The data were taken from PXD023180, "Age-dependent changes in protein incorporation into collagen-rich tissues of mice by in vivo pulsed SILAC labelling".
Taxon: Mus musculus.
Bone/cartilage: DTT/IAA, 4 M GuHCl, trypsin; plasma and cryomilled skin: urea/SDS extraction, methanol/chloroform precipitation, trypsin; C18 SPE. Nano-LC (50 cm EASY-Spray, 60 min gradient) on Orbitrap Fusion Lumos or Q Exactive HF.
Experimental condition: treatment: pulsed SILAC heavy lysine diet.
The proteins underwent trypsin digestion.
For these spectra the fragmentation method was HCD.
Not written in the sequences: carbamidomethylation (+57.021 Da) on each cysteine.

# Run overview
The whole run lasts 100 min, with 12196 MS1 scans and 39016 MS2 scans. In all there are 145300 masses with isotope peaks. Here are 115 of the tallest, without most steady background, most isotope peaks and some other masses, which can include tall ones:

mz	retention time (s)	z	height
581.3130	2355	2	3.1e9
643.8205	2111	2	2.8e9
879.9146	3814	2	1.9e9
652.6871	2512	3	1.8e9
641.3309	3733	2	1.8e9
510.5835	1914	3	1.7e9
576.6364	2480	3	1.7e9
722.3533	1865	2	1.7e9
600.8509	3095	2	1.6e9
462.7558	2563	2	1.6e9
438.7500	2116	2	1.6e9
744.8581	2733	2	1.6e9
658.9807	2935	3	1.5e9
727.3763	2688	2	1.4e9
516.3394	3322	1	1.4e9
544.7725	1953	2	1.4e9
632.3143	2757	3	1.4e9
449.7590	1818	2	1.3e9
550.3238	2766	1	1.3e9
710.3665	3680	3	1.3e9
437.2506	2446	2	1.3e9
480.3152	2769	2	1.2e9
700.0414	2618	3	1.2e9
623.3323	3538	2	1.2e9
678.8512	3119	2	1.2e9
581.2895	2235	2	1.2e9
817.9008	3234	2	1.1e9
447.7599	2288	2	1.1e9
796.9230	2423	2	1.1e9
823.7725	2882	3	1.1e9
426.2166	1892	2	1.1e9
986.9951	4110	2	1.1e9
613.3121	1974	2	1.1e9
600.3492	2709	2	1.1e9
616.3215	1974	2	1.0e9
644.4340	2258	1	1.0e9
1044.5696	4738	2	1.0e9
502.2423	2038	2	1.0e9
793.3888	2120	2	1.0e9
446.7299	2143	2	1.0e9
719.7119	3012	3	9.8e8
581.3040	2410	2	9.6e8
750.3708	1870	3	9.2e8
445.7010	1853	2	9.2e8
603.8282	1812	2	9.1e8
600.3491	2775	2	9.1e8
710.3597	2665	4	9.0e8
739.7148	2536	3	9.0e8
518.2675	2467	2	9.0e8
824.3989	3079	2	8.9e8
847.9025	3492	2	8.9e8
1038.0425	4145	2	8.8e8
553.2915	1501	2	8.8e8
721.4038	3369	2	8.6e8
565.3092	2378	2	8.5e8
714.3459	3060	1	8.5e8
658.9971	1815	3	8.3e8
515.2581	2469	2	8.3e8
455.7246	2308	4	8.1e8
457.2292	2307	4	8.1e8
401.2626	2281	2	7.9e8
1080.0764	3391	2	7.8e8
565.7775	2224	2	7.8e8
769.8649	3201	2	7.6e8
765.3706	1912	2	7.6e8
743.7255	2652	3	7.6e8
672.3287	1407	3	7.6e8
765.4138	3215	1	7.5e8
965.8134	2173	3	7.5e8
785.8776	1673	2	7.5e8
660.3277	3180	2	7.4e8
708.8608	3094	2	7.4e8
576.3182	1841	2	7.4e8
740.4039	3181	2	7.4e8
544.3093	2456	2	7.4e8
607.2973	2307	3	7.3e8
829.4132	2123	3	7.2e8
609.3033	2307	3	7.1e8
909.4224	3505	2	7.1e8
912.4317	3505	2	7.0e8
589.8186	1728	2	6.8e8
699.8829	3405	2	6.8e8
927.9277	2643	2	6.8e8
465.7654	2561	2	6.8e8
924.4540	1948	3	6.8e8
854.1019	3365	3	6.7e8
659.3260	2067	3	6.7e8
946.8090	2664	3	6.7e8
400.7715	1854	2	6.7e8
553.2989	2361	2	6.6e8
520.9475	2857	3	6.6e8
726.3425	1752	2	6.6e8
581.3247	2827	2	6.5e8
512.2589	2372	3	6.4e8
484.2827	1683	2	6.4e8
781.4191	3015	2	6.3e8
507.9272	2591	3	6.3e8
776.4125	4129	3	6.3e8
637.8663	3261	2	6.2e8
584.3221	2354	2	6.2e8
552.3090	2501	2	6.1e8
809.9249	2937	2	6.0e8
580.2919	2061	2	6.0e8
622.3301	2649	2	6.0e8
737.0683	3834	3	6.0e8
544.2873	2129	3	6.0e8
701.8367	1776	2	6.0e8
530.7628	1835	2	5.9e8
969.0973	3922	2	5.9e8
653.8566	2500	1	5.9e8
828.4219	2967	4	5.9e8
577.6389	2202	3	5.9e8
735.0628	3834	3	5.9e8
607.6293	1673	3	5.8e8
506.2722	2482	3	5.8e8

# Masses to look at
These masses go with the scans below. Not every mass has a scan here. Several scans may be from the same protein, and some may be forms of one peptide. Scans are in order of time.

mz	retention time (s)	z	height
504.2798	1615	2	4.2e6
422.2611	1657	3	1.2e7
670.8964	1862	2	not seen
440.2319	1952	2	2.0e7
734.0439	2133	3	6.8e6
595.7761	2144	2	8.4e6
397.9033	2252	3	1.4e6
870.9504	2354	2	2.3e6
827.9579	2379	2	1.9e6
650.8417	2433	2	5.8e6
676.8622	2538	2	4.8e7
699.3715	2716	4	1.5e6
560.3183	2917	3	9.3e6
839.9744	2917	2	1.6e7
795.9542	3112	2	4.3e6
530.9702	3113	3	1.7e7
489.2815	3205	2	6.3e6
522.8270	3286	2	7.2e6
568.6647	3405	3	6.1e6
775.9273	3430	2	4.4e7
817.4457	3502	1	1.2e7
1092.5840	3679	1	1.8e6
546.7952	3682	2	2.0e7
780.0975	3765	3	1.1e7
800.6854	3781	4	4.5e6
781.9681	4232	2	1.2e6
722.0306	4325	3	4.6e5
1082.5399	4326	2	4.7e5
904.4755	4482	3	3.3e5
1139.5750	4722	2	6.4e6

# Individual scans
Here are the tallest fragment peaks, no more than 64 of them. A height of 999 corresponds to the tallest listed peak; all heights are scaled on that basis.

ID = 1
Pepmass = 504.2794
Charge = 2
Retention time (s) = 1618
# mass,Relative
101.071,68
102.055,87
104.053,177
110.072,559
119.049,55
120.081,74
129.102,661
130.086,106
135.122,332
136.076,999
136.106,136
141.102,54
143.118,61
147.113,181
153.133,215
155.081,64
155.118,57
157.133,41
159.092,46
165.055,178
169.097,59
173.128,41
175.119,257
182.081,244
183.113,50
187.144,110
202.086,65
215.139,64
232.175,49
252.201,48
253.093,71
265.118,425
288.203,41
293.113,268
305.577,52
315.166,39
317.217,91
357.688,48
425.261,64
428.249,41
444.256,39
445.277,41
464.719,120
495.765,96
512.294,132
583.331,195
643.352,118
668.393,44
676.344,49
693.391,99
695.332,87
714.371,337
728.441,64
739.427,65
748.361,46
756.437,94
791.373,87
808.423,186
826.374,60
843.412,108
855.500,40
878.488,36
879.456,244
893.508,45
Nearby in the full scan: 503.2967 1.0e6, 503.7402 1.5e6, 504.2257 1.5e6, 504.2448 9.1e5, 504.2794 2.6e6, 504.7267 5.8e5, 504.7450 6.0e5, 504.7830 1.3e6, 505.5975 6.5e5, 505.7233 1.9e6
Ion assignments:
mz,ion
129.102,y1-H2O
879.456,y8
808.423,y7
147.113,y1
130.086,y1-NH3
693.391,y6
495.765,parent-NH3++
317.217,y3
120.081,F immonium
101.071,Q immonium
183.113,b2-NH3
748.361,b7
445.277,y4
428.249,y4-NH3
315.166,b3
Peptide: KADTFQGLK
Conf.: very likely
Close rivals: none
Source protein: Prolargin (Prelp, Q9JK53)

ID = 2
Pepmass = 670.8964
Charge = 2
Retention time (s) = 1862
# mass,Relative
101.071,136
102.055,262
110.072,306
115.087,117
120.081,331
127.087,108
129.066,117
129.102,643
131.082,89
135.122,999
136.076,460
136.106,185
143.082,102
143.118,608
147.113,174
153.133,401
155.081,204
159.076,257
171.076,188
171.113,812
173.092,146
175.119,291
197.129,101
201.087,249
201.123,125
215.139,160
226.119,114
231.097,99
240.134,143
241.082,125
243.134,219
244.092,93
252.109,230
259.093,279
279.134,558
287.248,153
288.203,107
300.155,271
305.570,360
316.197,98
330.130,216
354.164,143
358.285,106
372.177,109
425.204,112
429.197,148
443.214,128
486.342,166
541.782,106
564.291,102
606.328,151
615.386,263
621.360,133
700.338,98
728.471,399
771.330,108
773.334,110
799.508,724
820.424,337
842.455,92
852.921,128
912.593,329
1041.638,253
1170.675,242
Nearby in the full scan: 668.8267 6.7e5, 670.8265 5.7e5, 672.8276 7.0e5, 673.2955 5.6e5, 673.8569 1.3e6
Ion assignments:
mz,ion
135.122,y1-H2O
171.113,b2
799.508,y7
143.118,a2
153.133,y1
728.471,y6
912.593,y8
300.155,b3
615.386,y5
102.055,E immonium
1041.638,y9
1170.675,y10
330.130,int(AEE)
136.106,y1-NH3
486.342,y4
287.248,y2
429.197,b4
354.164,int(EEL-H2O)
101.071,Q immonium
621.360,y11++
443.214,int(AEEL)
372.177,int(EEL)
358.285,y3
Peptide: VAEELALEQAK(+6.02)K(+6.02)
Conf.: near certain
Close rivals: none
Source protein: MICOS complex subunit Mic19 (Chchd3, Q9CRB9)

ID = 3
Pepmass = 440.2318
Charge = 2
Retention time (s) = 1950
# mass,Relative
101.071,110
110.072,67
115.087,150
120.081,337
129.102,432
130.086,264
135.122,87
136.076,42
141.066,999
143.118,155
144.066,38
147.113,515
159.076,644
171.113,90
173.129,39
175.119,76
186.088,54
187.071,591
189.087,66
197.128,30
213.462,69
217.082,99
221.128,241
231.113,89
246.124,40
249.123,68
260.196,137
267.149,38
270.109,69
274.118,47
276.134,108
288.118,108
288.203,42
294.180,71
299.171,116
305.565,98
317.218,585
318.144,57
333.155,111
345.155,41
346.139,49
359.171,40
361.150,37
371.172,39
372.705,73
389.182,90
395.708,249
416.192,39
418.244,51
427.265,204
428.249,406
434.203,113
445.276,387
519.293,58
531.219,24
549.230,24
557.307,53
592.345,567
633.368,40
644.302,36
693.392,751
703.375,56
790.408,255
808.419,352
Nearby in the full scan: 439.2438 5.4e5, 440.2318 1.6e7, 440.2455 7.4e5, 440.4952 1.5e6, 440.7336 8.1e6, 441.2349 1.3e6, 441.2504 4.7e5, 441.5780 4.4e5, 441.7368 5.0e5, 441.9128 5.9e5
Compared with scan 1, this peptide measures about 128.10 Da lighter. The peaks in common include that scan's y1, y3, y4, y6 and y7. Moved by the same mass: that scan's b3 to 187.071 (b2 here).
Ion assignments:
mz,ion
693.392,y6
159.076,a2
187.071,b2
317.218,y3
592.345,y5
147.113,y1
129.102,y1-H2O
428.249,y4-NH3
445.276,y4
808.419,y7
120.081,F immonium
130.086,y1-NH3
790.408,y7-H2O
395.708,y7-H2O++
221.128,int(TF-CO)
427.265,y4-H2O
143.118,int(GL-CO)
260.196,y2
299.171,int(QGL)
434.203,int(TFQG)
333.155,int(FQG)
101.071,Q immonium
288.118,b3
276.134,int(FQ)
217.082,int(DT)
171.113,int(GL)
231.113,int(TF-H2O)
270.109,b3-H2O
249.123,int(TF)
189.087,int(DT-CO)
186.088,int(QG)
Peptide: ADTFQGLK
Conf.: near certain
Close rivals: none
Source protein: Prolargin (Prelp, Q9JK53)

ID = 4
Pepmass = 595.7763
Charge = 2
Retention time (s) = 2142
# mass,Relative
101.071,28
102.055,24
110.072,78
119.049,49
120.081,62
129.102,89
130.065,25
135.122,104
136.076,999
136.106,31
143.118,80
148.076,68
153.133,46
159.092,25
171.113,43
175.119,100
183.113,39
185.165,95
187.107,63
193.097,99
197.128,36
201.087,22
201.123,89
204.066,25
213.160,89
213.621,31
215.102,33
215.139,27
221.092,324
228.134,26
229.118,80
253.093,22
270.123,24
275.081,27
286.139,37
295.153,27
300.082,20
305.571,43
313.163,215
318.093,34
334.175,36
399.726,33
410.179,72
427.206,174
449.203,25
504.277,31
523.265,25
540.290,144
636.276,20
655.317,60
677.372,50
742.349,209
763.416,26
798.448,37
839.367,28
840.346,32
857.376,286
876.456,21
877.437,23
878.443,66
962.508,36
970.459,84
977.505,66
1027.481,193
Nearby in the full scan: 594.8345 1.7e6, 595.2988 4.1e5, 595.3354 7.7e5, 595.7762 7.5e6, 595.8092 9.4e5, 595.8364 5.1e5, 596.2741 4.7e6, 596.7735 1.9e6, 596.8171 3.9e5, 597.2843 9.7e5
Ion assignments:
mz,ion
136.076,Y immonium
221.092,b2
857.376,y7
313.163,y2
742.349,y6
1027.481,y9
427.206,y3
540.290,y4
135.122,y1-H2O
193.097,a2
201.123,int(LD-CO)
970.459,y8
143.118,int(GL-CO)
229.118,int(LD)
410.179,y3-NH3
655.317,y5
153.133,y1
171.113,int(GL)
286.139,int(GLD)
334.175,b3
318.093,int(DSD)
840.346,y7-NH3
136.106,y1-NH3
839.367,y7-H2O
295.153,y2-H2O
275.081,int(NC)
228.134,int(LN)
523.265,y4-NH3
449.203,b4
300.082,int(DSD-H2O)
Peptide: YGLDSDLNCK(+6.02)
Conf.: near certain
Close rivals: none
Source protein: Pigment epithelium-derived factor (Serpinf1, P97298)

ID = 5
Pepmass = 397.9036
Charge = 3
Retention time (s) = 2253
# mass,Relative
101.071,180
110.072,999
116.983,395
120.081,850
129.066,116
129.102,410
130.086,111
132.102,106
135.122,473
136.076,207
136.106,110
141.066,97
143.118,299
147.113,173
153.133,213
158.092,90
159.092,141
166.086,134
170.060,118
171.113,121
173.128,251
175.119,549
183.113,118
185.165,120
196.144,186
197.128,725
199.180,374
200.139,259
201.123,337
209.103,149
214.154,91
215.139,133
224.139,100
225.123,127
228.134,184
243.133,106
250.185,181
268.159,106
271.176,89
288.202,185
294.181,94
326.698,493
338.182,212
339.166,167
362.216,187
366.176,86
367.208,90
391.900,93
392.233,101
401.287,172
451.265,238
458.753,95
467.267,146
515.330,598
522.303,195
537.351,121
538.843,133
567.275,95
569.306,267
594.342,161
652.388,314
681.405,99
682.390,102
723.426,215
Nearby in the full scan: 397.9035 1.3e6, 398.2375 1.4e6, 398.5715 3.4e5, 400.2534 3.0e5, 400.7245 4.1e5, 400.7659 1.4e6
Ion assignments:
mz,ion
110.072,H immonium
515.330,y4
175.119,y1
326.698,y5++
652.388,y5
451.265,b4-H2O
723.426,y6
338.182,b3-H2O
522.303,b5-H2O
362.216,y6++
288.202,y2
101.071,a1
401.287,y3
339.166,b3-NH3
467.267,y8-NH3++
225.123,b2-NH3
392.233,parent-H2O+++ isotope
224.139,b2-H2O
391.900,parent-H2O+++
214.154,a2
158.092,y1-NH3
271.176,y2-NH3
Peptide: QLNLAHNILR
Conf.: near certain
Close rivals: none
Source protein: Prolargin (Prelp, Q9JK53)

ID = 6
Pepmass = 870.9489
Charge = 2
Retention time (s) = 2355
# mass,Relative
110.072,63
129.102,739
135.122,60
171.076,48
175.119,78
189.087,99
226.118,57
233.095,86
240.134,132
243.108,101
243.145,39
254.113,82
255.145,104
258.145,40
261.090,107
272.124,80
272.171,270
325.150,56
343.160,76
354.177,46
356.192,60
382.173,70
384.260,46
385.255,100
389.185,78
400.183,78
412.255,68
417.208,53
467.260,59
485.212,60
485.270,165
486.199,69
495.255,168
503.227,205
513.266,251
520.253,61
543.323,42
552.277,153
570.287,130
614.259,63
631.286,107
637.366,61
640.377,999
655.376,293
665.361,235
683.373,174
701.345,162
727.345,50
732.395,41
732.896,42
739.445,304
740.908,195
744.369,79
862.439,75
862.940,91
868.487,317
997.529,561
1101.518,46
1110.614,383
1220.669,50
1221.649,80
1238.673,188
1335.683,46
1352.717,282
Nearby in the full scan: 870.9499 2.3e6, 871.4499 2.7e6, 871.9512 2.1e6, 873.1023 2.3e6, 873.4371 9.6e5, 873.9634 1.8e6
Ion assignments:
mz,ion
640.377,y6
997.529,y9
1110.614,y10
868.487,y8
739.445,y7
1352.717,y12
272.171,y2
503.227,b4
740.908,y13++
1238.673,y11
240.134,int(EK-H2O)
631.286,b5
261.090,b2
255.145,y2-NH3
243.108,int(NQ)
385.255,y3
862.940,parent-NH3++ isotope
233.095,a2
1221.649,y11-NH3
744.369,b6
175.119,y1
389.185,b3
862.439,parent-NH3++
486.199,b4-NH3
614.259,b5-NH3
356.192,int(NQL)
485.212,b4-H2O
727.345,b6-NH3
1220.669,y11-H2O
1335.683,y12-NH3
1101.518,b9
732.896,y13-NH3++ isotope
543.323,y5
732.395,y13-NH3++
258.145,int(EK)
243.145,int(KN)
Peptide: MEKNQLEEVPSALPR
Conf.: near certain
Close rivals: none
Source protein: Prolargin (Prelp, Q9JK53)

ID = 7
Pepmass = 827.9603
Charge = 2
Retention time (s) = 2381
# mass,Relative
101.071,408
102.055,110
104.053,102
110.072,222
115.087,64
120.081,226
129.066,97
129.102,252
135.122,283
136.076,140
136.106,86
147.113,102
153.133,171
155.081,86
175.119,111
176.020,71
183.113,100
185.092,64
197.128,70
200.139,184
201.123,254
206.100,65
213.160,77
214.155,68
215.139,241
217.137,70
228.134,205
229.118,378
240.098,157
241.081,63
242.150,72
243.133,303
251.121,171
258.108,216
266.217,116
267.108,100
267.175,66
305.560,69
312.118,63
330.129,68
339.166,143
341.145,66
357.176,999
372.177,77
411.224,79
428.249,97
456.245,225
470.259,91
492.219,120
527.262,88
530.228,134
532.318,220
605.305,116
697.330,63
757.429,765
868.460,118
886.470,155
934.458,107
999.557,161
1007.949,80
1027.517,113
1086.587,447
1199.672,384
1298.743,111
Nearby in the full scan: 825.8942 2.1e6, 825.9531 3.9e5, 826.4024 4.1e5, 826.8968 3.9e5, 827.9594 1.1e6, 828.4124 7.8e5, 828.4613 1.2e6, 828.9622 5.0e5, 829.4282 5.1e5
Ion assignments:
mz,ion
357.176,b3
757.429,y6
1086.587,y9
101.071,Q immonium
1199.672,y10
229.118,b2
243.133,int(LE)
135.122,y1-H2O
201.123,a2
215.139,int(LE-CO)
456.245,b4
110.072,H immonium
532.318,y4
258.108,int(EQ)
228.134,int(QV)
200.139,int(QV-CO)
153.133,y1
999.557,y8
240.098,int(EQ-H2O)
886.470,y7
339.166,b3-H2O
492.219,int(EPQH)
868.460,y7-H2O
266.217,y2
605.305,int(PQHEL)
1298.743,y11
102.055,E immonium
267.108,int(HE)
428.249,a4
470.259,int(EQVL)
136.106,y1-NH3
213.160,int(VL)
Peptide: VEQVLSLEPQHELK(+6.02)
Conf.: near certain
Close rivals: none
Source protein: Vesicle-associated membrane protein-associated protein B (Vapb, Q9QY76)

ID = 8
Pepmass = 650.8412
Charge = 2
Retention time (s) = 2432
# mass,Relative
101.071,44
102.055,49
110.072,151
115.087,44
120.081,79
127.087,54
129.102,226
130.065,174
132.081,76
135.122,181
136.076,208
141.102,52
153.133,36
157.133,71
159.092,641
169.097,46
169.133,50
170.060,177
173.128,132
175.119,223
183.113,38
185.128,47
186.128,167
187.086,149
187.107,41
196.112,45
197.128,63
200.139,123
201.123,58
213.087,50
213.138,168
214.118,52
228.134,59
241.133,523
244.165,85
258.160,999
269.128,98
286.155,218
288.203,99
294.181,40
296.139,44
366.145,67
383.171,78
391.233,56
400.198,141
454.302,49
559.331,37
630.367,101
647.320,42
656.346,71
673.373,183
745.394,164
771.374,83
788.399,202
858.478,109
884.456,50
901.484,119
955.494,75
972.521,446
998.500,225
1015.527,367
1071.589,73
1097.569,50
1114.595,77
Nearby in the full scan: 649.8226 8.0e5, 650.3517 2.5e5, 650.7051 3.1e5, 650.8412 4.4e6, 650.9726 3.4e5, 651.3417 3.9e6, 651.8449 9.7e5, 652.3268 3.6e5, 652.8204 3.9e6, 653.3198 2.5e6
Ion assignments:
mz,ion
258.160,a2
159.092,W immonium
1015.527,y8
998.500,y8-NH3
175.119,y1
286.155,b2
788.399,y6
673.373,y5
400.198,b3
200.139,int(NL-CO)
901.484,y7
288.203,y2
771.374,y6-NH3
383.171,b3-NH3
1114.595,y9
656.346,y5-NH3
228.134,int(NL)
214.118,int(VN)
1097.569,y9-NH3
884.456,y7-NH3
559.331,y4
Peptide: WVNLDNNR(+0.98)IR
Conf.: very likely
Close rivals: none
Source protein: Prolargin (Prelp, Q9JK53)

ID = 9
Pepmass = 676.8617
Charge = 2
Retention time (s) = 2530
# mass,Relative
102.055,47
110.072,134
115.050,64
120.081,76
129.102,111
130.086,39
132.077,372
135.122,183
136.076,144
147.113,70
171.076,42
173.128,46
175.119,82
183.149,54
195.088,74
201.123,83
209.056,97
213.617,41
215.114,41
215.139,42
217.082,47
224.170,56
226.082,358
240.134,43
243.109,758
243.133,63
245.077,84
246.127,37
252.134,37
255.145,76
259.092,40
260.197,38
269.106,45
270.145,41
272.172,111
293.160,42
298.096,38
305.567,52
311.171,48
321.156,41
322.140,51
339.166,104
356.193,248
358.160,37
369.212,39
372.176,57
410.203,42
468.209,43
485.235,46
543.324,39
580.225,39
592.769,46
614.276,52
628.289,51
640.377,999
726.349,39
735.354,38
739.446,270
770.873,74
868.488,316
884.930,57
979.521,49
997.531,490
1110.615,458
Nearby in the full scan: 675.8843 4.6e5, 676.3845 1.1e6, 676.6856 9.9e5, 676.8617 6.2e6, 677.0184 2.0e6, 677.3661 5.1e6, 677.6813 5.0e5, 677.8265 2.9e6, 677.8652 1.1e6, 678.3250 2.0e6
Against scan 6, the neutral mass is about 388.17 Da lighter. The peaks in common include that scan's y1, y2, y5, y6, y7, y8, y9 and y10. Moved by the same mass: scan 6's b5 to 243.109 (b2 here), b6 to 356.193 (b3 here).
Ion assignments:
mz,ion
640.377,y6
243.109,b2
997.531,y9
1110.615,y10
226.082,b2-NH3
868.488,y8
739.446,y7
356.193,b3
272.172,y2
339.166,b3-NH3
175.119,y1
255.145,y2-NH3
243.133,int(LE)
372.176,int(LEE)
614.276,b5
979.521,y9-H2O
102.055,E immonium
485.235,b4
468.209,b4-NH3
215.139,int(LE-CO)
215.114,a2
259.092,int(EE)
543.324,y5
369.212,int(PSAL)
358.160,int(EEV)
Peptide: NQLEEVPSALPR
Conf.: near certain
Close rivals: none
Source protein: Prolargin (Prelp, Q9JK53)

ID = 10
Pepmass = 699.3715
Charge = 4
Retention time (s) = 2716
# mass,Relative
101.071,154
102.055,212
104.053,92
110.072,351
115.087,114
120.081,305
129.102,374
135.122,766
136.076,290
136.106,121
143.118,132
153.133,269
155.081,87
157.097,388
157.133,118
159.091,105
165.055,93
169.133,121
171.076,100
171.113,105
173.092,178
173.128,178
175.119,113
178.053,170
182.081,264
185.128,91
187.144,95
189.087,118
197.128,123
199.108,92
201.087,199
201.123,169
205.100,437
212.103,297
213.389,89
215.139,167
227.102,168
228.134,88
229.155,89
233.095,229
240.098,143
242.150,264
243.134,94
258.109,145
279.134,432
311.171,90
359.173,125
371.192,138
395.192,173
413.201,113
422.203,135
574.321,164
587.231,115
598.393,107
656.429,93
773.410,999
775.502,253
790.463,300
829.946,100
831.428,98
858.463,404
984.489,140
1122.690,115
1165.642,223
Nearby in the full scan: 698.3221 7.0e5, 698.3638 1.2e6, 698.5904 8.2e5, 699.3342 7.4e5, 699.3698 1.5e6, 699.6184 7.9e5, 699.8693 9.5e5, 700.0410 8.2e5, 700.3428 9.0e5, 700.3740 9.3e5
Ion assignments:
mz,ion
135.122,y1-H2O
120.081,F immonium
790.463,y14++
153.133,y1
102.055,E immonium
201.087,b2
173.092,a2
101.071,Q immonium
136.106,y1-NH3
1122.690,y10
587.231,b5
Peptide: AEEQEPELTSTPNFVVEVTK(+6.02)TDGK(+6.02)K(+6.02)
Conf.: toss-up
Close rivals: none
Source protein: Complement component 1 Q subcomponent-binding protein, mitochondrial (C1qbp, Q8R5L1), if the peptide is right

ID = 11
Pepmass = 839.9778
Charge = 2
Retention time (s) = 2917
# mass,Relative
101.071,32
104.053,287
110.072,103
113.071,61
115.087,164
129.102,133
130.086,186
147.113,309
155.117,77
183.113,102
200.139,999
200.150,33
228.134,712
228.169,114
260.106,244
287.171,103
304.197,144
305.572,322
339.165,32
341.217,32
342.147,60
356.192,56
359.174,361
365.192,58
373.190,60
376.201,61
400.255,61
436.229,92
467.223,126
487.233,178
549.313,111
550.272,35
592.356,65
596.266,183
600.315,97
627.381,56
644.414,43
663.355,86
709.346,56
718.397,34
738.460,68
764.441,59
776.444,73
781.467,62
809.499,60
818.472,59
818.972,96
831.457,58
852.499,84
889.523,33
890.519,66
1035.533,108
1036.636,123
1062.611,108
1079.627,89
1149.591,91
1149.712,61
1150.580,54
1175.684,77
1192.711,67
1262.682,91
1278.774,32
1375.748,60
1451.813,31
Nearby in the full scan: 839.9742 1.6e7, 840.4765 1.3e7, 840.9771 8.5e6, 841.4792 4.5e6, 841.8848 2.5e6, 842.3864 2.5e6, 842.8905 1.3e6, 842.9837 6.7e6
Ion assignments:
mz,ion
200.139,a2
228.134,b2
359.174,b3
147.113,y1
104.053,M immonium
260.106,int(MQ)
130.086,y1-NH3
487.233,b4
304.197,y2
129.102,y1-H2O
1062.611,y9-NH3
1035.533,b9
110.072,H immonium
287.171,y2-NH3
600.315,b5
436.229,int(NLAH)
1149.591,b10
1079.627,y9
852.499,y7
1175.684,y10-NH3
1192.711,y10
781.467,y6
400.255,y3-NH3
342.147,b3-NH3
373.190,int(LMQ)
1375.748,b12
764.441,y6-NH3
365.192,int(HNI)
831.457,parent-NH3++
627.381,y5-NH3
356.192,int(QLN)
644.414,y5
101.071,Q immonium
341.217,int(LNL)
1451.813,y12
Peptide: NLMQLNLAHNILR(+0.98)K
Conf.: very likely
Close rivals: none
Source protein: Prolargin (Prelp, Q9JK53)

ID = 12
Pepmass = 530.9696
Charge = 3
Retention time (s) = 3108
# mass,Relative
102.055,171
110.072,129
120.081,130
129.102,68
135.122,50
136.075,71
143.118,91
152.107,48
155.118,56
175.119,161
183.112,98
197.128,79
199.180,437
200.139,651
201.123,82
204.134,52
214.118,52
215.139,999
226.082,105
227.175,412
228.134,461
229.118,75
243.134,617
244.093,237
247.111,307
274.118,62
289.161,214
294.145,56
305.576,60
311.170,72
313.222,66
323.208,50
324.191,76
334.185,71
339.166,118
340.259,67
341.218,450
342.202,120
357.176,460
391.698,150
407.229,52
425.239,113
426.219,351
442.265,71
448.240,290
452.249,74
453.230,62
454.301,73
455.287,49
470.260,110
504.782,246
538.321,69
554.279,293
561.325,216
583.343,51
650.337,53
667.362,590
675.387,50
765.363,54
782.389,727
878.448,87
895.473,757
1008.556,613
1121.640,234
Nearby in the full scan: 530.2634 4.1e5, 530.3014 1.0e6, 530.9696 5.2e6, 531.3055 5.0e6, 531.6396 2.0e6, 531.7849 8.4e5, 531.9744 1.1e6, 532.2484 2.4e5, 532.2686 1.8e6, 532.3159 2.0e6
Ion assignments:
mz,ion
215.139,a2
895.473,y7
782.389,y6
200.139,int(NL-CO)
243.134,b2
1008.556,y8
667.362,y5
228.134,int(NL)
357.176,b3
341.218,int(NLL)
199.180,int(LL-CO)
227.175,int(LL)
426.219,y3
554.279,y4
448.240,y7++
504.782,y8++
244.093,int(EN)
1121.640,y9
561.325,y9++
289.161,y2
102.055,E immonium
175.119,y1
391.698,y6++
110.072,H immonium
342.202,int(LLD)
339.166,b3-H2O
470.260,b4
226.082,int(EN-H2O)
878.448,y7-NH3
201.123,int(LD-CO)
229.118,int(LD)
452.249,b4-H2O
454.301,int(NLLL)
334.185,y5++
442.265,a4
340.259,int(LLL)
453.230,b4-NH3
765.363,y6-NH3
650.337,y5-NH3
583.343,b5
455.287,int(LLLD)
Peptide: LENLLLLDLQHNR
Conf.: near certain
Close rivals: none
Source protein: Prolargin (Prelp, Q9JK53)

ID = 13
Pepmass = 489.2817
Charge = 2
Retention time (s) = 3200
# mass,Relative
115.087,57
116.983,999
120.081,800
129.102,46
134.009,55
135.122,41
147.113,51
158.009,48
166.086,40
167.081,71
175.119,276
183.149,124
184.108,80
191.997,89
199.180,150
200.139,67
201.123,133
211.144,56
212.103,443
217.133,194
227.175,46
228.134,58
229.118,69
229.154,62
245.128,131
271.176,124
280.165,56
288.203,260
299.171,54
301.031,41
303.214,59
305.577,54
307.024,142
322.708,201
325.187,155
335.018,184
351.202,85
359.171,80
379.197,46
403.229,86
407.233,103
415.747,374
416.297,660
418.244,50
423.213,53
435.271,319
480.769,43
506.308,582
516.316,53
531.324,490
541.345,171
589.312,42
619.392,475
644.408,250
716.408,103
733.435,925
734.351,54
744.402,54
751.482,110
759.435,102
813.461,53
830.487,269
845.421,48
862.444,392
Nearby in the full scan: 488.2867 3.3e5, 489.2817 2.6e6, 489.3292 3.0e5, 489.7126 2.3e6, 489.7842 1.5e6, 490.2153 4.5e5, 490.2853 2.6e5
Ion assignments:
mz,ion
733.435,y6
120.081,F immonium
506.308,y4
619.392,y5
212.103,int(PN)
415.747,y7++
435.271,y3
175.119,y1
830.487,y7
288.203,y2
217.133,a2
325.187,int(PNL)
245.128,b2
271.176,y2-NH3
716.408,y6-NH3
407.233,y7-NH3++
359.171,b3
184.108,int(PN-CO)
200.139,int(NL-CO)
228.134,int(NL)
299.171,int(NLA)
813.461,y7-NH3
418.244,y3-NH3
480.769,parent-NH3++
Peptide: FPNLAFIR
Conf.: near certain
Close rivals: none
Source protein: Prolargin (Prelp, Q9JK53)

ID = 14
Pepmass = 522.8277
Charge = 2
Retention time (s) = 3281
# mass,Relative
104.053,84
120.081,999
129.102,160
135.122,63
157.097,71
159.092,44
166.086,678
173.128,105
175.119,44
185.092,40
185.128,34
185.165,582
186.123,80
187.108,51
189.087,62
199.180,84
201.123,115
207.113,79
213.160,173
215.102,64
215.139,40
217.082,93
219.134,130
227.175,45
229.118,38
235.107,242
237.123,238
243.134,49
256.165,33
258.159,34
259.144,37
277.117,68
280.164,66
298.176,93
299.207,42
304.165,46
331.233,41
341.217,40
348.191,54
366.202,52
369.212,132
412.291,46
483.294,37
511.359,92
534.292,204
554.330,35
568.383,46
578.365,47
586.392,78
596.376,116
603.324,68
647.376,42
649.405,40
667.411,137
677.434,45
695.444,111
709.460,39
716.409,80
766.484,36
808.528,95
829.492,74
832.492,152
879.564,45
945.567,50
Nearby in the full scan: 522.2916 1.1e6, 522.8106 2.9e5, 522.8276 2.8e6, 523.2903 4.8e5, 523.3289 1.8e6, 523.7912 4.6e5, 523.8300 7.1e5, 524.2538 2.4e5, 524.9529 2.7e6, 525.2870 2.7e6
Ion assignments:
mz,ion
120.081,F immonium
166.086,y1
185.165,a2
237.123,y2
534.292,y5
213.160,b2
832.492,y8
369.212,int(PSLA)
201.123,int(SL)
695.444,b7
173.128,int(SL-CO)
808.528,b8
298.176,int(LPS)
511.359,b5
186.123,int(GK)
157.097,int(PS-CO)
280.164,int(LPS-H2O)
945.567,y9
412.291,int(LGKL)
879.564,b9
677.434,b7-H2O
647.376,y6
299.207,int(LGK)
185.092,int(PS)
185.128,int(LA)
Peptide: VLGKLPSLAF
Conf.: near certain
Close rivals: none
Source protein: Prolargin (Prelp, Q9JK53)

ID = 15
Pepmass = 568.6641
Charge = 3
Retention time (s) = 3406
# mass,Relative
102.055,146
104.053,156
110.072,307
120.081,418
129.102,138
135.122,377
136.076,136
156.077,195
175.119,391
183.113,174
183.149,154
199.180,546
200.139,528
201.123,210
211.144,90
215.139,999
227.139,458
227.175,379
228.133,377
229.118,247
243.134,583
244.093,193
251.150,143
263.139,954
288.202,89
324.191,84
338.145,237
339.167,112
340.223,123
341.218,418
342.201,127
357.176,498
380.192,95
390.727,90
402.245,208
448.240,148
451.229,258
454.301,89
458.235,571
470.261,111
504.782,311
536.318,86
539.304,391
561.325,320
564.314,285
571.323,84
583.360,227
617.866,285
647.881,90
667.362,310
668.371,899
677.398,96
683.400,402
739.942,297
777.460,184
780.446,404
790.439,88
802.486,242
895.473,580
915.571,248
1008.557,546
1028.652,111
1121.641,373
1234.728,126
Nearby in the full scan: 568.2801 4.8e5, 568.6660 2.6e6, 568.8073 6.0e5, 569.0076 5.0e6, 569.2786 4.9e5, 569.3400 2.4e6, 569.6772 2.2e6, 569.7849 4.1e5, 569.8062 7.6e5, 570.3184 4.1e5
Against scan 12, this peptide measures about 113.08 Da heavier. Recurring here: that scan's b2, b3 and b4. Shifted by that mass: scan 12's y1 to 288.202 (y2 here), y2 to 402.245 (y3 here), y3 to 539.304 (y4 here), y4 to 667.362 (y5 here), y5 to 780.446 (y6 here).
Ion assignments:
mz,ion
215.139,a2
243.134,b2
895.473,y7
1008.557,y8
357.176,b3
341.218,int(NLL)
780.446,y6
539.304,y4
1121.641,y9
561.325,y9++
504.782,y8++
667.362,y5
110.072,H immonium
617.866,y10++
402.245,y3
448.240,y7++
102.055,E immonium
342.201,int(LLD)
1234.728,y10
339.167,b3-H2O
470.261,b4
390.727,y6++
288.202,y2
454.301,int(NLLL)
Peptide: LENLLLLDLQHNRL
Conf.: near certain
Close rivals: none
Source protein: Prolargin (Prelp, Q9JK53)

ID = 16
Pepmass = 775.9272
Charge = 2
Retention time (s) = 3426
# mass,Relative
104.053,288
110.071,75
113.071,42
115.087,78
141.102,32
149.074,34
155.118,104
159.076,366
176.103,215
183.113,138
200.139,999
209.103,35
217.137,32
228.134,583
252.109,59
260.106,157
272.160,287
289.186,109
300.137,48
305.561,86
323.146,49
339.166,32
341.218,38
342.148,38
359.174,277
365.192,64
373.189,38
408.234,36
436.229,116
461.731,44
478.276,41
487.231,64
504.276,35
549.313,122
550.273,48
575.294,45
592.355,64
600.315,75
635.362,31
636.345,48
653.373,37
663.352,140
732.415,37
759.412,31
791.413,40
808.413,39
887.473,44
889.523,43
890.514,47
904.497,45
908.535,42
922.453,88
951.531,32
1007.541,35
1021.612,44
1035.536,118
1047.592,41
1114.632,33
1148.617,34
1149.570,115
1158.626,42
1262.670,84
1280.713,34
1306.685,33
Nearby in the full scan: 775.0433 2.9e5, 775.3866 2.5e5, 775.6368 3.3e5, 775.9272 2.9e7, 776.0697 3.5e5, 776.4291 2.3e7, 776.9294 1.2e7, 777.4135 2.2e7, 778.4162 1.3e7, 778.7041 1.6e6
Relative to scan 11, the neutral mass is about 128.10 Da lighter. Recurring here: scan 11's b2, b3, b4, b5, b9 and b10. Moved by the same mass: scan 11's y6 to 653.373 (y5 here), y9 to 951.531 (y8 here).
Ion assignments:
mz,ion
200.139,a2
228.134,b2
159.076,y1-NH3
104.053,M immonium
272.160,y2-NH3
359.174,b3
176.103,y1
260.106,int(MQ)
1035.536,b9
436.229,int(NLAH)
1149.570,b10
289.186,y2
1262.670,b11
600.315,b5
110.071,H immonium
487.231,b4
365.192,int(HNI)
252.109,int(HN)
323.146,int(AHN)
636.345,y5-NH3
575.294,b10++
1047.592,y9-NH3
478.276,int(HNIL)
373.189,int(LMQ)
342.148,b3-NH3
341.218,int(LNL)
653.373,y5
209.103,int(AH)
1007.541,a9
1306.685,y11-NH3
951.531,y8
Peptide: NLMQLNLAHNILR(+0.98)
Conf.: very likely
Close rivals: none
Source protein: Prolargin (Prelp, Q9JK53)

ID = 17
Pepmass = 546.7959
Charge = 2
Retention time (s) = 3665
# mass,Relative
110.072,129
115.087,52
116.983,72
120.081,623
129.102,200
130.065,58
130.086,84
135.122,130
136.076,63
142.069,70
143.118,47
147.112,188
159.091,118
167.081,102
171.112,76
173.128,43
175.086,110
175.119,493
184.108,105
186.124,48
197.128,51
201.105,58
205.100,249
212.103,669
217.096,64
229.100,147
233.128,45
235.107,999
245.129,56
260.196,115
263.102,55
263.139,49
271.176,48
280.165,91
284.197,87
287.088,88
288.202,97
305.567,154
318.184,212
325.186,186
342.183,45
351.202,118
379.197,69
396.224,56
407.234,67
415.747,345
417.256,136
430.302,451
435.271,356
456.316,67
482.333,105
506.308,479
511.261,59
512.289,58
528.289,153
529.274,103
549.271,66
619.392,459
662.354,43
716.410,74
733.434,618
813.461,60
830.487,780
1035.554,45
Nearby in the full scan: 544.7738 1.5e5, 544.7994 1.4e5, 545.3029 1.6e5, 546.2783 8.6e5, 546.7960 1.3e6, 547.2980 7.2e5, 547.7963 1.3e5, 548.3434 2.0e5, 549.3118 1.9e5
Relative to scan 13, this peptide measures about 115.03 Da heavier. Shared peaks include scan 13's y1, y2, y3, y4, y5, y6, y7 and y7++.
Ion assignments:
mz,ion
235.107,a2
830.487,y7
212.103,int(PN)
120.081,F immonium
733.434,y6
175.119,y1
506.308,y4
619.392,y5
435.271,y3
415.747,y7++
325.186,int(PNL)
184.108,int(PN-CO)
288.202,y2
716.410,y6-NH3
407.234,y7-NH3++
813.461,y7-NH3
396.224,int(PNLA)
245.129,int(FP)
263.102,b2
271.176,y2-NH3
Peptide: DFPNLAFIR
Conf.: near certain
Close rivals: none
Source protein: Prolargin (Prelp, Q9JK53)

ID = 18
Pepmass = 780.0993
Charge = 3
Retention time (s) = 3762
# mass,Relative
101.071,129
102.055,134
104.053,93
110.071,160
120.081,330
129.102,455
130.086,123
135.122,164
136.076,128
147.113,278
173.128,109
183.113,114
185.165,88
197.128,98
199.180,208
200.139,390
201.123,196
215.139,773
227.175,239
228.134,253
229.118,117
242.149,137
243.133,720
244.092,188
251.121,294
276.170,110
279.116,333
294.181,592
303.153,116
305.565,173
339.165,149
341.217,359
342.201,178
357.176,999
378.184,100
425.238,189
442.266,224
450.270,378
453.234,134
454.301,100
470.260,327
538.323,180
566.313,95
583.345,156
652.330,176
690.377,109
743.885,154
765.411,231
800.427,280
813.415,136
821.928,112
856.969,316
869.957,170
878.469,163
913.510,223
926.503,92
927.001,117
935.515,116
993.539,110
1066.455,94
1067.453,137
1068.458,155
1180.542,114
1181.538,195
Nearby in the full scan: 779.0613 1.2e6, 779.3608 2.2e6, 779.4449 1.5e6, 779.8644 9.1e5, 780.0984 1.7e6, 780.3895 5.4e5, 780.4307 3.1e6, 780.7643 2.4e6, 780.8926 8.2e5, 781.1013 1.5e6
Relative to scan 15, this peptide measures about 634.31 Da heavier. Recurring here: scan 15's b2, b3 and b4. Shifted by that mass, divided by the ion's charge: scan 15's y8++ to 821.928 (y14++ here), y9++ to 878.469 (y15++ here).
Ion assignments:
mz,ion
357.176,b3
215.139,a2
243.133,b2
294.181,y2
129.102,y1-H2O
200.139,int(NL-CO)
450.270,y4
341.217,int(NLL)
120.081,F immonium
470.260,b4
147.113,y1
228.134,int(NL)
227.175,int(LL)
765.411,y7
442.266,a4
199.180,int(LL-CO)
201.123,int(LS)
244.092,int(EN)
342.201,int(LLD)
652.330,y6
869.957,y15-NH3++
878.469,y15++
110.071,H immonium
583.345,b5
339.165,b3-H2O
242.149,int(LQ)
813.415,y14-NH3++
102.055,E immonium
453.234,b4-NH3
101.071,Q immonium
130.086,y1-NH3
229.118,int(LD)
927.001,y16-NH3++ isotope
183.113,int(LS-H2O)
821.928,y14++
276.170,y2-H2O
173.128,int(LS-CO)
454.301,int(NLLL)
197.128,y3++
566.313,b5-NH3
926.503,y16-NH3++
Peptide: LENLLLLDLQHNR(+0.98)LSDGVFK
Conf.: very likely
Close rivals: none
Source protein: Prolargin (Prelp, Q9JK53)

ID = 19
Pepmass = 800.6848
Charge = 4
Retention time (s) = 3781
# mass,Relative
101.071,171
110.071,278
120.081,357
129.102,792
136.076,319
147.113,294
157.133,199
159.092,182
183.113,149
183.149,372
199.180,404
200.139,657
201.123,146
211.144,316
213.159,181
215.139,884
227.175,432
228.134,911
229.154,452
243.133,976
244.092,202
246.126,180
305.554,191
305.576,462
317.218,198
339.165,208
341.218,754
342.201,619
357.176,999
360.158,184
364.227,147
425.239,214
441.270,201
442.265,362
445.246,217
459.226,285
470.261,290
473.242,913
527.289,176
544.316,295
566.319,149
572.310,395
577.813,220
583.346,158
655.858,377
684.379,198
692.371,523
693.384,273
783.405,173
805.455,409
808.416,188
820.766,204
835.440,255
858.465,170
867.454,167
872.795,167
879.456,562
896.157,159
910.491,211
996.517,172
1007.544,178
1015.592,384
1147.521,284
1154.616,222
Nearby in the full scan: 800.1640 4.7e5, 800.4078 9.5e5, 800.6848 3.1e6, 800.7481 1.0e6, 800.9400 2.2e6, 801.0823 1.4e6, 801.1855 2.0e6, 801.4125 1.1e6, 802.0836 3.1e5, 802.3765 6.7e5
Ion assignments:
mz,ion
357.176,b3
243.133,b2
215.139,a2
129.102,y1-H2O
341.218,int(NLL)
342.201,int(LLD)
879.456,y8
655.858,y12++
442.265,a4
120.081,F immonium
147.113,y1
470.261,b4
110.071,H immonium
1154.616,y10
577.813,y10++
910.491,y24+++
339.165,b3-H2O
317.218,y3
808.416,y7
1007.544,y9
101.071,Q immonium
872.795,y23+++
583.346,b5
566.319,b5-NH3
Peptide: LENLLLLDLQHN(+0.98)RLSDGVFKADTFQGLK isolated at M+1
Conf.: likely
Close rivals: LENLLLLDLQ(+0.98)HNRLSDGVFKADTFQGLK isolated at M+1 [long shot]; LENLLLLDLQHNRLSDGVFKADTFQGLK isolated at M+2 [long shot]
Source protein: Prolargin (Prelp, Q9JK53)

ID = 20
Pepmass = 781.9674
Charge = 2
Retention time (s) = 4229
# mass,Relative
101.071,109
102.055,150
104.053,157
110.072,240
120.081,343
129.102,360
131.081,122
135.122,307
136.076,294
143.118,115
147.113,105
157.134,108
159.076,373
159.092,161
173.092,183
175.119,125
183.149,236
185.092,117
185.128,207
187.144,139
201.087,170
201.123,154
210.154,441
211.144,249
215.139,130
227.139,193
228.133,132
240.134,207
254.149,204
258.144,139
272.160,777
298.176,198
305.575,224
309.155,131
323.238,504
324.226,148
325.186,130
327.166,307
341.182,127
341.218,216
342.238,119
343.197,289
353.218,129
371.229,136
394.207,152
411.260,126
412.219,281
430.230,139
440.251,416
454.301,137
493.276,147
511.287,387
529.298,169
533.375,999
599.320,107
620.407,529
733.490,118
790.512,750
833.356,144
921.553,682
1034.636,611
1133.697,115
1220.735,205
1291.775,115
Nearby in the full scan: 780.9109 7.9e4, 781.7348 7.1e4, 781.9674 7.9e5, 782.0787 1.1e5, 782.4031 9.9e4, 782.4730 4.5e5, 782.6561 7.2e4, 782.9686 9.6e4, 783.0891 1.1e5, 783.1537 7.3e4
Ion assignments:
mz,ion
533.375,y5
272.160,b3
790.512,y8
921.553,y9
1034.636,y10
620.407,y6
323.238,y3
210.154,y2
511.287,b6-H2O
159.076,b2
135.122,y1-H2O
343.197,b4
412.219,b5-H2O
211.144,int(PI)
183.149,int(PI-CO)
240.134,int(ASV-H2O)
185.128,int(AL)
1220.735,y12
254.149,b3-H2O
298.176,int(LSP)
529.298,b6
104.053,M immonium
201.123,int(LS)
324.226,int(PIL)
258.144,int(ASV)
430.230,b5
371.229,int(LASV)
325.186,b4-H2O
411.260,int(LSPI)
131.081,a2
733.490,y7
185.092,int(SP)
1133.697,y11
1291.775,y13
157.134,int(AL-CO)
Peptide: SALASVIMGLSPILGK(+6.02)
Conf.: near certain
Close rivals: none
Source protein: Serine/threonine-protein phosphatase 2A 65 kDa regulatory subunit A alpha isoform (Ppp2r1a, Q76MZ3)

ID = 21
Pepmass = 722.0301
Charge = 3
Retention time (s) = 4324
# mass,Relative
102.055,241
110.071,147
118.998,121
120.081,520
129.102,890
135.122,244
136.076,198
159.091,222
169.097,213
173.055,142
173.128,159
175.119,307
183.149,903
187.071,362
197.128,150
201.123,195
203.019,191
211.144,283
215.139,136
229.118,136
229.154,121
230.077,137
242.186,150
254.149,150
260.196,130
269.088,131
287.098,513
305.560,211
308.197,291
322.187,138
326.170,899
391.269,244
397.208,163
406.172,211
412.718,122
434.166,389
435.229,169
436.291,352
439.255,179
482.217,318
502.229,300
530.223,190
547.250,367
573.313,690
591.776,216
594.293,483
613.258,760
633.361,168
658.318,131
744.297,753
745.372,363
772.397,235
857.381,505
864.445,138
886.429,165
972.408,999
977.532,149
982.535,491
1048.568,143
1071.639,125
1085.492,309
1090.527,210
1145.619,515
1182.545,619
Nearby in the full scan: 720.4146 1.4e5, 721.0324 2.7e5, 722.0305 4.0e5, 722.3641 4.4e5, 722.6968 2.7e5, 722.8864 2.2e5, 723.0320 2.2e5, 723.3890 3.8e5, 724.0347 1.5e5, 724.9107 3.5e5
Ion assignments:
mz,ion
972.408,y7
183.149,int(PI-CO)
326.170,int(PLD)
613.258,y4
744.297,y5
1182.545,y9
120.081,F immonium
287.098,b3
857.381,y6
982.535,b9
434.166,b4
547.250,b5
745.372,y12++
436.291,int(LKPP)
482.217,y3
1085.492,y8
175.119,y1
308.197,int(PPI)
211.144,int(PI)
772.397,b7
591.776,y9++
406.172,a4
201.123,int(LD-CO)
530.223,b5-NH3
439.255,int(IPLD)
435.229,b8++
633.361,int(PPIPLD)
242.186,int(LK)
173.055,b2
322.187,y2
229.118,int(LD)
269.088,b3-H2O
658.318,b6-NH3
Peptide: DGNFLKPPIPLDLMMCFR
Conf.: near certain
Close rivals: none
Source protein: Prolargin (Prelp, Q9JK53)

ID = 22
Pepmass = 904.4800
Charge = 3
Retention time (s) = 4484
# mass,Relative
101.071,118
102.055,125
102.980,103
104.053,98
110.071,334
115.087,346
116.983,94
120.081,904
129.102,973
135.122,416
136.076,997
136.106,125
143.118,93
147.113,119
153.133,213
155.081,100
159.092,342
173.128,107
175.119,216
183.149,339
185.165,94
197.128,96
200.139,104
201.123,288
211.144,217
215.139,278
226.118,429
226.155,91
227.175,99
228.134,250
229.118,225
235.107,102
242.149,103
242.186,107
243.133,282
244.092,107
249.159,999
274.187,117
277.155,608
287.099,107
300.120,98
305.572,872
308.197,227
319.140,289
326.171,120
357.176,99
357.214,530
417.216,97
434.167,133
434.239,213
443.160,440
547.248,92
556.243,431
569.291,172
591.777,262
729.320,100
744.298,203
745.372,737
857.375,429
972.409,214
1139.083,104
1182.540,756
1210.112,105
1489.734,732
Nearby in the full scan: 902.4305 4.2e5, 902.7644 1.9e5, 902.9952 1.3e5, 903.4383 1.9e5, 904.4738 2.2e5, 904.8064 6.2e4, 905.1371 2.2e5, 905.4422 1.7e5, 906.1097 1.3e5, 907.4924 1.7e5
Ion assignments:
mz,ion
249.159,a2
136.076,Y immonium
120.081,F immonium
1182.540,y9
745.372,y12++
1489.734,y12
277.155,b2
857.375,y6
319.140,int(GNF)
591.777,y9++
308.197,int(PPI)
175.119,y1
972.409,y7
744.298,y5
434.167,int(DGNF)
326.171,int(PLD)
287.099,int(DGN)
1139.083,y19++
104.053,M immonium
Peptide: YLRLDGNFLKPPIPLDLMMCFR isolated at M+2
Conf.: very likely
Close rivals: none
Source protein: Prolargin (Prelp, Q9JK53)

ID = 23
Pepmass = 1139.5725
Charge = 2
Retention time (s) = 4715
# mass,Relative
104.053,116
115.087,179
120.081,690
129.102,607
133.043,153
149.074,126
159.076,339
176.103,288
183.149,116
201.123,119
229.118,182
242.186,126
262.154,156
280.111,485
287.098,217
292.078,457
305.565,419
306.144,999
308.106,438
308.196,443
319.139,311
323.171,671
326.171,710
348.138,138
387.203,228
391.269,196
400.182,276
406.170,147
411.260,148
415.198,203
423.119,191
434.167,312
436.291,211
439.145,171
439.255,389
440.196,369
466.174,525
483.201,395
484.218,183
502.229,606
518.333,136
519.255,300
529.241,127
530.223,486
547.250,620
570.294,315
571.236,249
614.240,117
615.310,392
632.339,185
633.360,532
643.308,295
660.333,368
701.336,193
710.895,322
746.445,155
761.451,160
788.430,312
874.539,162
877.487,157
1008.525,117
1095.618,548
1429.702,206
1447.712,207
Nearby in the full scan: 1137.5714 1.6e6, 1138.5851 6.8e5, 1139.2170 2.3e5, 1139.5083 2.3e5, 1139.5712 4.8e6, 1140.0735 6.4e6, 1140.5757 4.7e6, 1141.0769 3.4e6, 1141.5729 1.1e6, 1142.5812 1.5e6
Ion assignments:
mz,ion
306.144,y2-NH3
326.171,int(PLD)
120.081,F immonium
323.171,y2
547.250,b5
1095.618,b10
633.360,int(PPIPLD)
466.174,y3-NH3
530.223,b5-NH3
308.196,int(PPI)
483.201,y3
439.255,int(IPLD)
660.333,b6
159.076,y1-NH3
710.895,b13++
570.294,int(PLDLM)
788.430,b7
434.167,int(DGNF)
319.139,int(GNF)
519.255,a5
643.308,b6-NH3
176.103,y1
400.182,b4
287.098,int(DGN)
436.291,int(LKPP)
701.336,int(PLDLMM)
423.119,int(MMC)
632.339,a6
229.118,b2
439.145,int(MCF)
133.043,C(cam) immonium
518.333,int(PPIPL)
529.241,b5-H2O
201.123,a2
614.240,y4
104.053,M immonium
Peptide: LDGNFLKPPIPLDLMMCFR(+0.98)
Conf.: very likely
Close rivals: none
Source protein: Prolargin (Prelp, Q9JK53)

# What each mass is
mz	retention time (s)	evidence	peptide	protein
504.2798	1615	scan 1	KADTFQGLK	Prelp
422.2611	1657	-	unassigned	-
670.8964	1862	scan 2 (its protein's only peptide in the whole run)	VAEELALEQAK(+6.02)K(+6.02)	Chchd3 (rests on one peptide)
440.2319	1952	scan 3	ADTFQGLK	Prelp
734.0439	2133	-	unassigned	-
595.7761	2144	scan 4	YGLDSDLNCK(+6.02)	Serpinf1
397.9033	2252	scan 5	QLNLAHNILR	Prelp
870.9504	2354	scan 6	MEKNQLEEVPSALPR	Prelp
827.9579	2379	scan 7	VEQVLSLEPQHELK(+6.02)	Vapb
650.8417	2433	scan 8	WVNLDNNR(+0.98)IR	Prelp
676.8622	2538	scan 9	NQLEEVPSALPR	Prelp
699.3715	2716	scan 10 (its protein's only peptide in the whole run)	AEEQEPELTSTPNFVVEVTK(+6.02)TDGK(+6.02)K(+6.02) (uncertain)	C1qbp, if the peptide is right (rests on one peptide)
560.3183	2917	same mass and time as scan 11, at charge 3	NLMQLNLAHNILR(+0.98)K	Prelp
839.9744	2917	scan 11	NLMQLNLAHNILR(+0.98)K	Prelp
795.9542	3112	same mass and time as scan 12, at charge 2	LENLLLLDLQHNR	Prelp
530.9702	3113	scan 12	LENLLLLDLQHNR	Prelp
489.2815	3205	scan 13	FPNLAFIR	Prelp
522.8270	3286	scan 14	VLGKLPSLAF	Prelp
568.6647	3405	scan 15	LENLLLLDLQHNRL	Prelp
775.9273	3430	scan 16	NLMQLNLAHNILR(+0.98)	Prelp
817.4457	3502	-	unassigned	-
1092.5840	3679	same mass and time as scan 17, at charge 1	DFPNLAFIR	Prelp
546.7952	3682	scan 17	DFPNLAFIR	Prelp
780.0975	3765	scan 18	LENLLLLDLQHNR(+0.98)LSDGVFK	Prelp
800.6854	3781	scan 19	LENLLLLDLQHN(+0.98)RLSDGVFKADTFQGLK isolated at M+1 (uncertain)	Prelp
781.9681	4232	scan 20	SALASVIMGLSPILGK(+6.02)	Ppp2r1a
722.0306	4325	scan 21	DGNFLKPPIPLDLMMCFR	Prelp
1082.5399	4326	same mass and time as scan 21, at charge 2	DGNFLKPPIPLDLMMCFR	Prelp
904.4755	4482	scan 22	YLRLDGNFLKPPIPLDLMMCFR isolated at M+2	Prelp
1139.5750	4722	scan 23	LDGNFLKPPIPLDLMMCFR(+0.98)	Prelp

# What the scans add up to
- Scans 1, 3, 5, 6, 8, 9, 11, 12, 13, 14, 15, 16, 17, 18, 19, 21, 22 and 23: 18 peptides of Prolargin (Prelp, Q9JK53). These scans cover residues 126-135, 141-150, 153-167, 190-231, 260-268 and 350-371 of its 378 residues.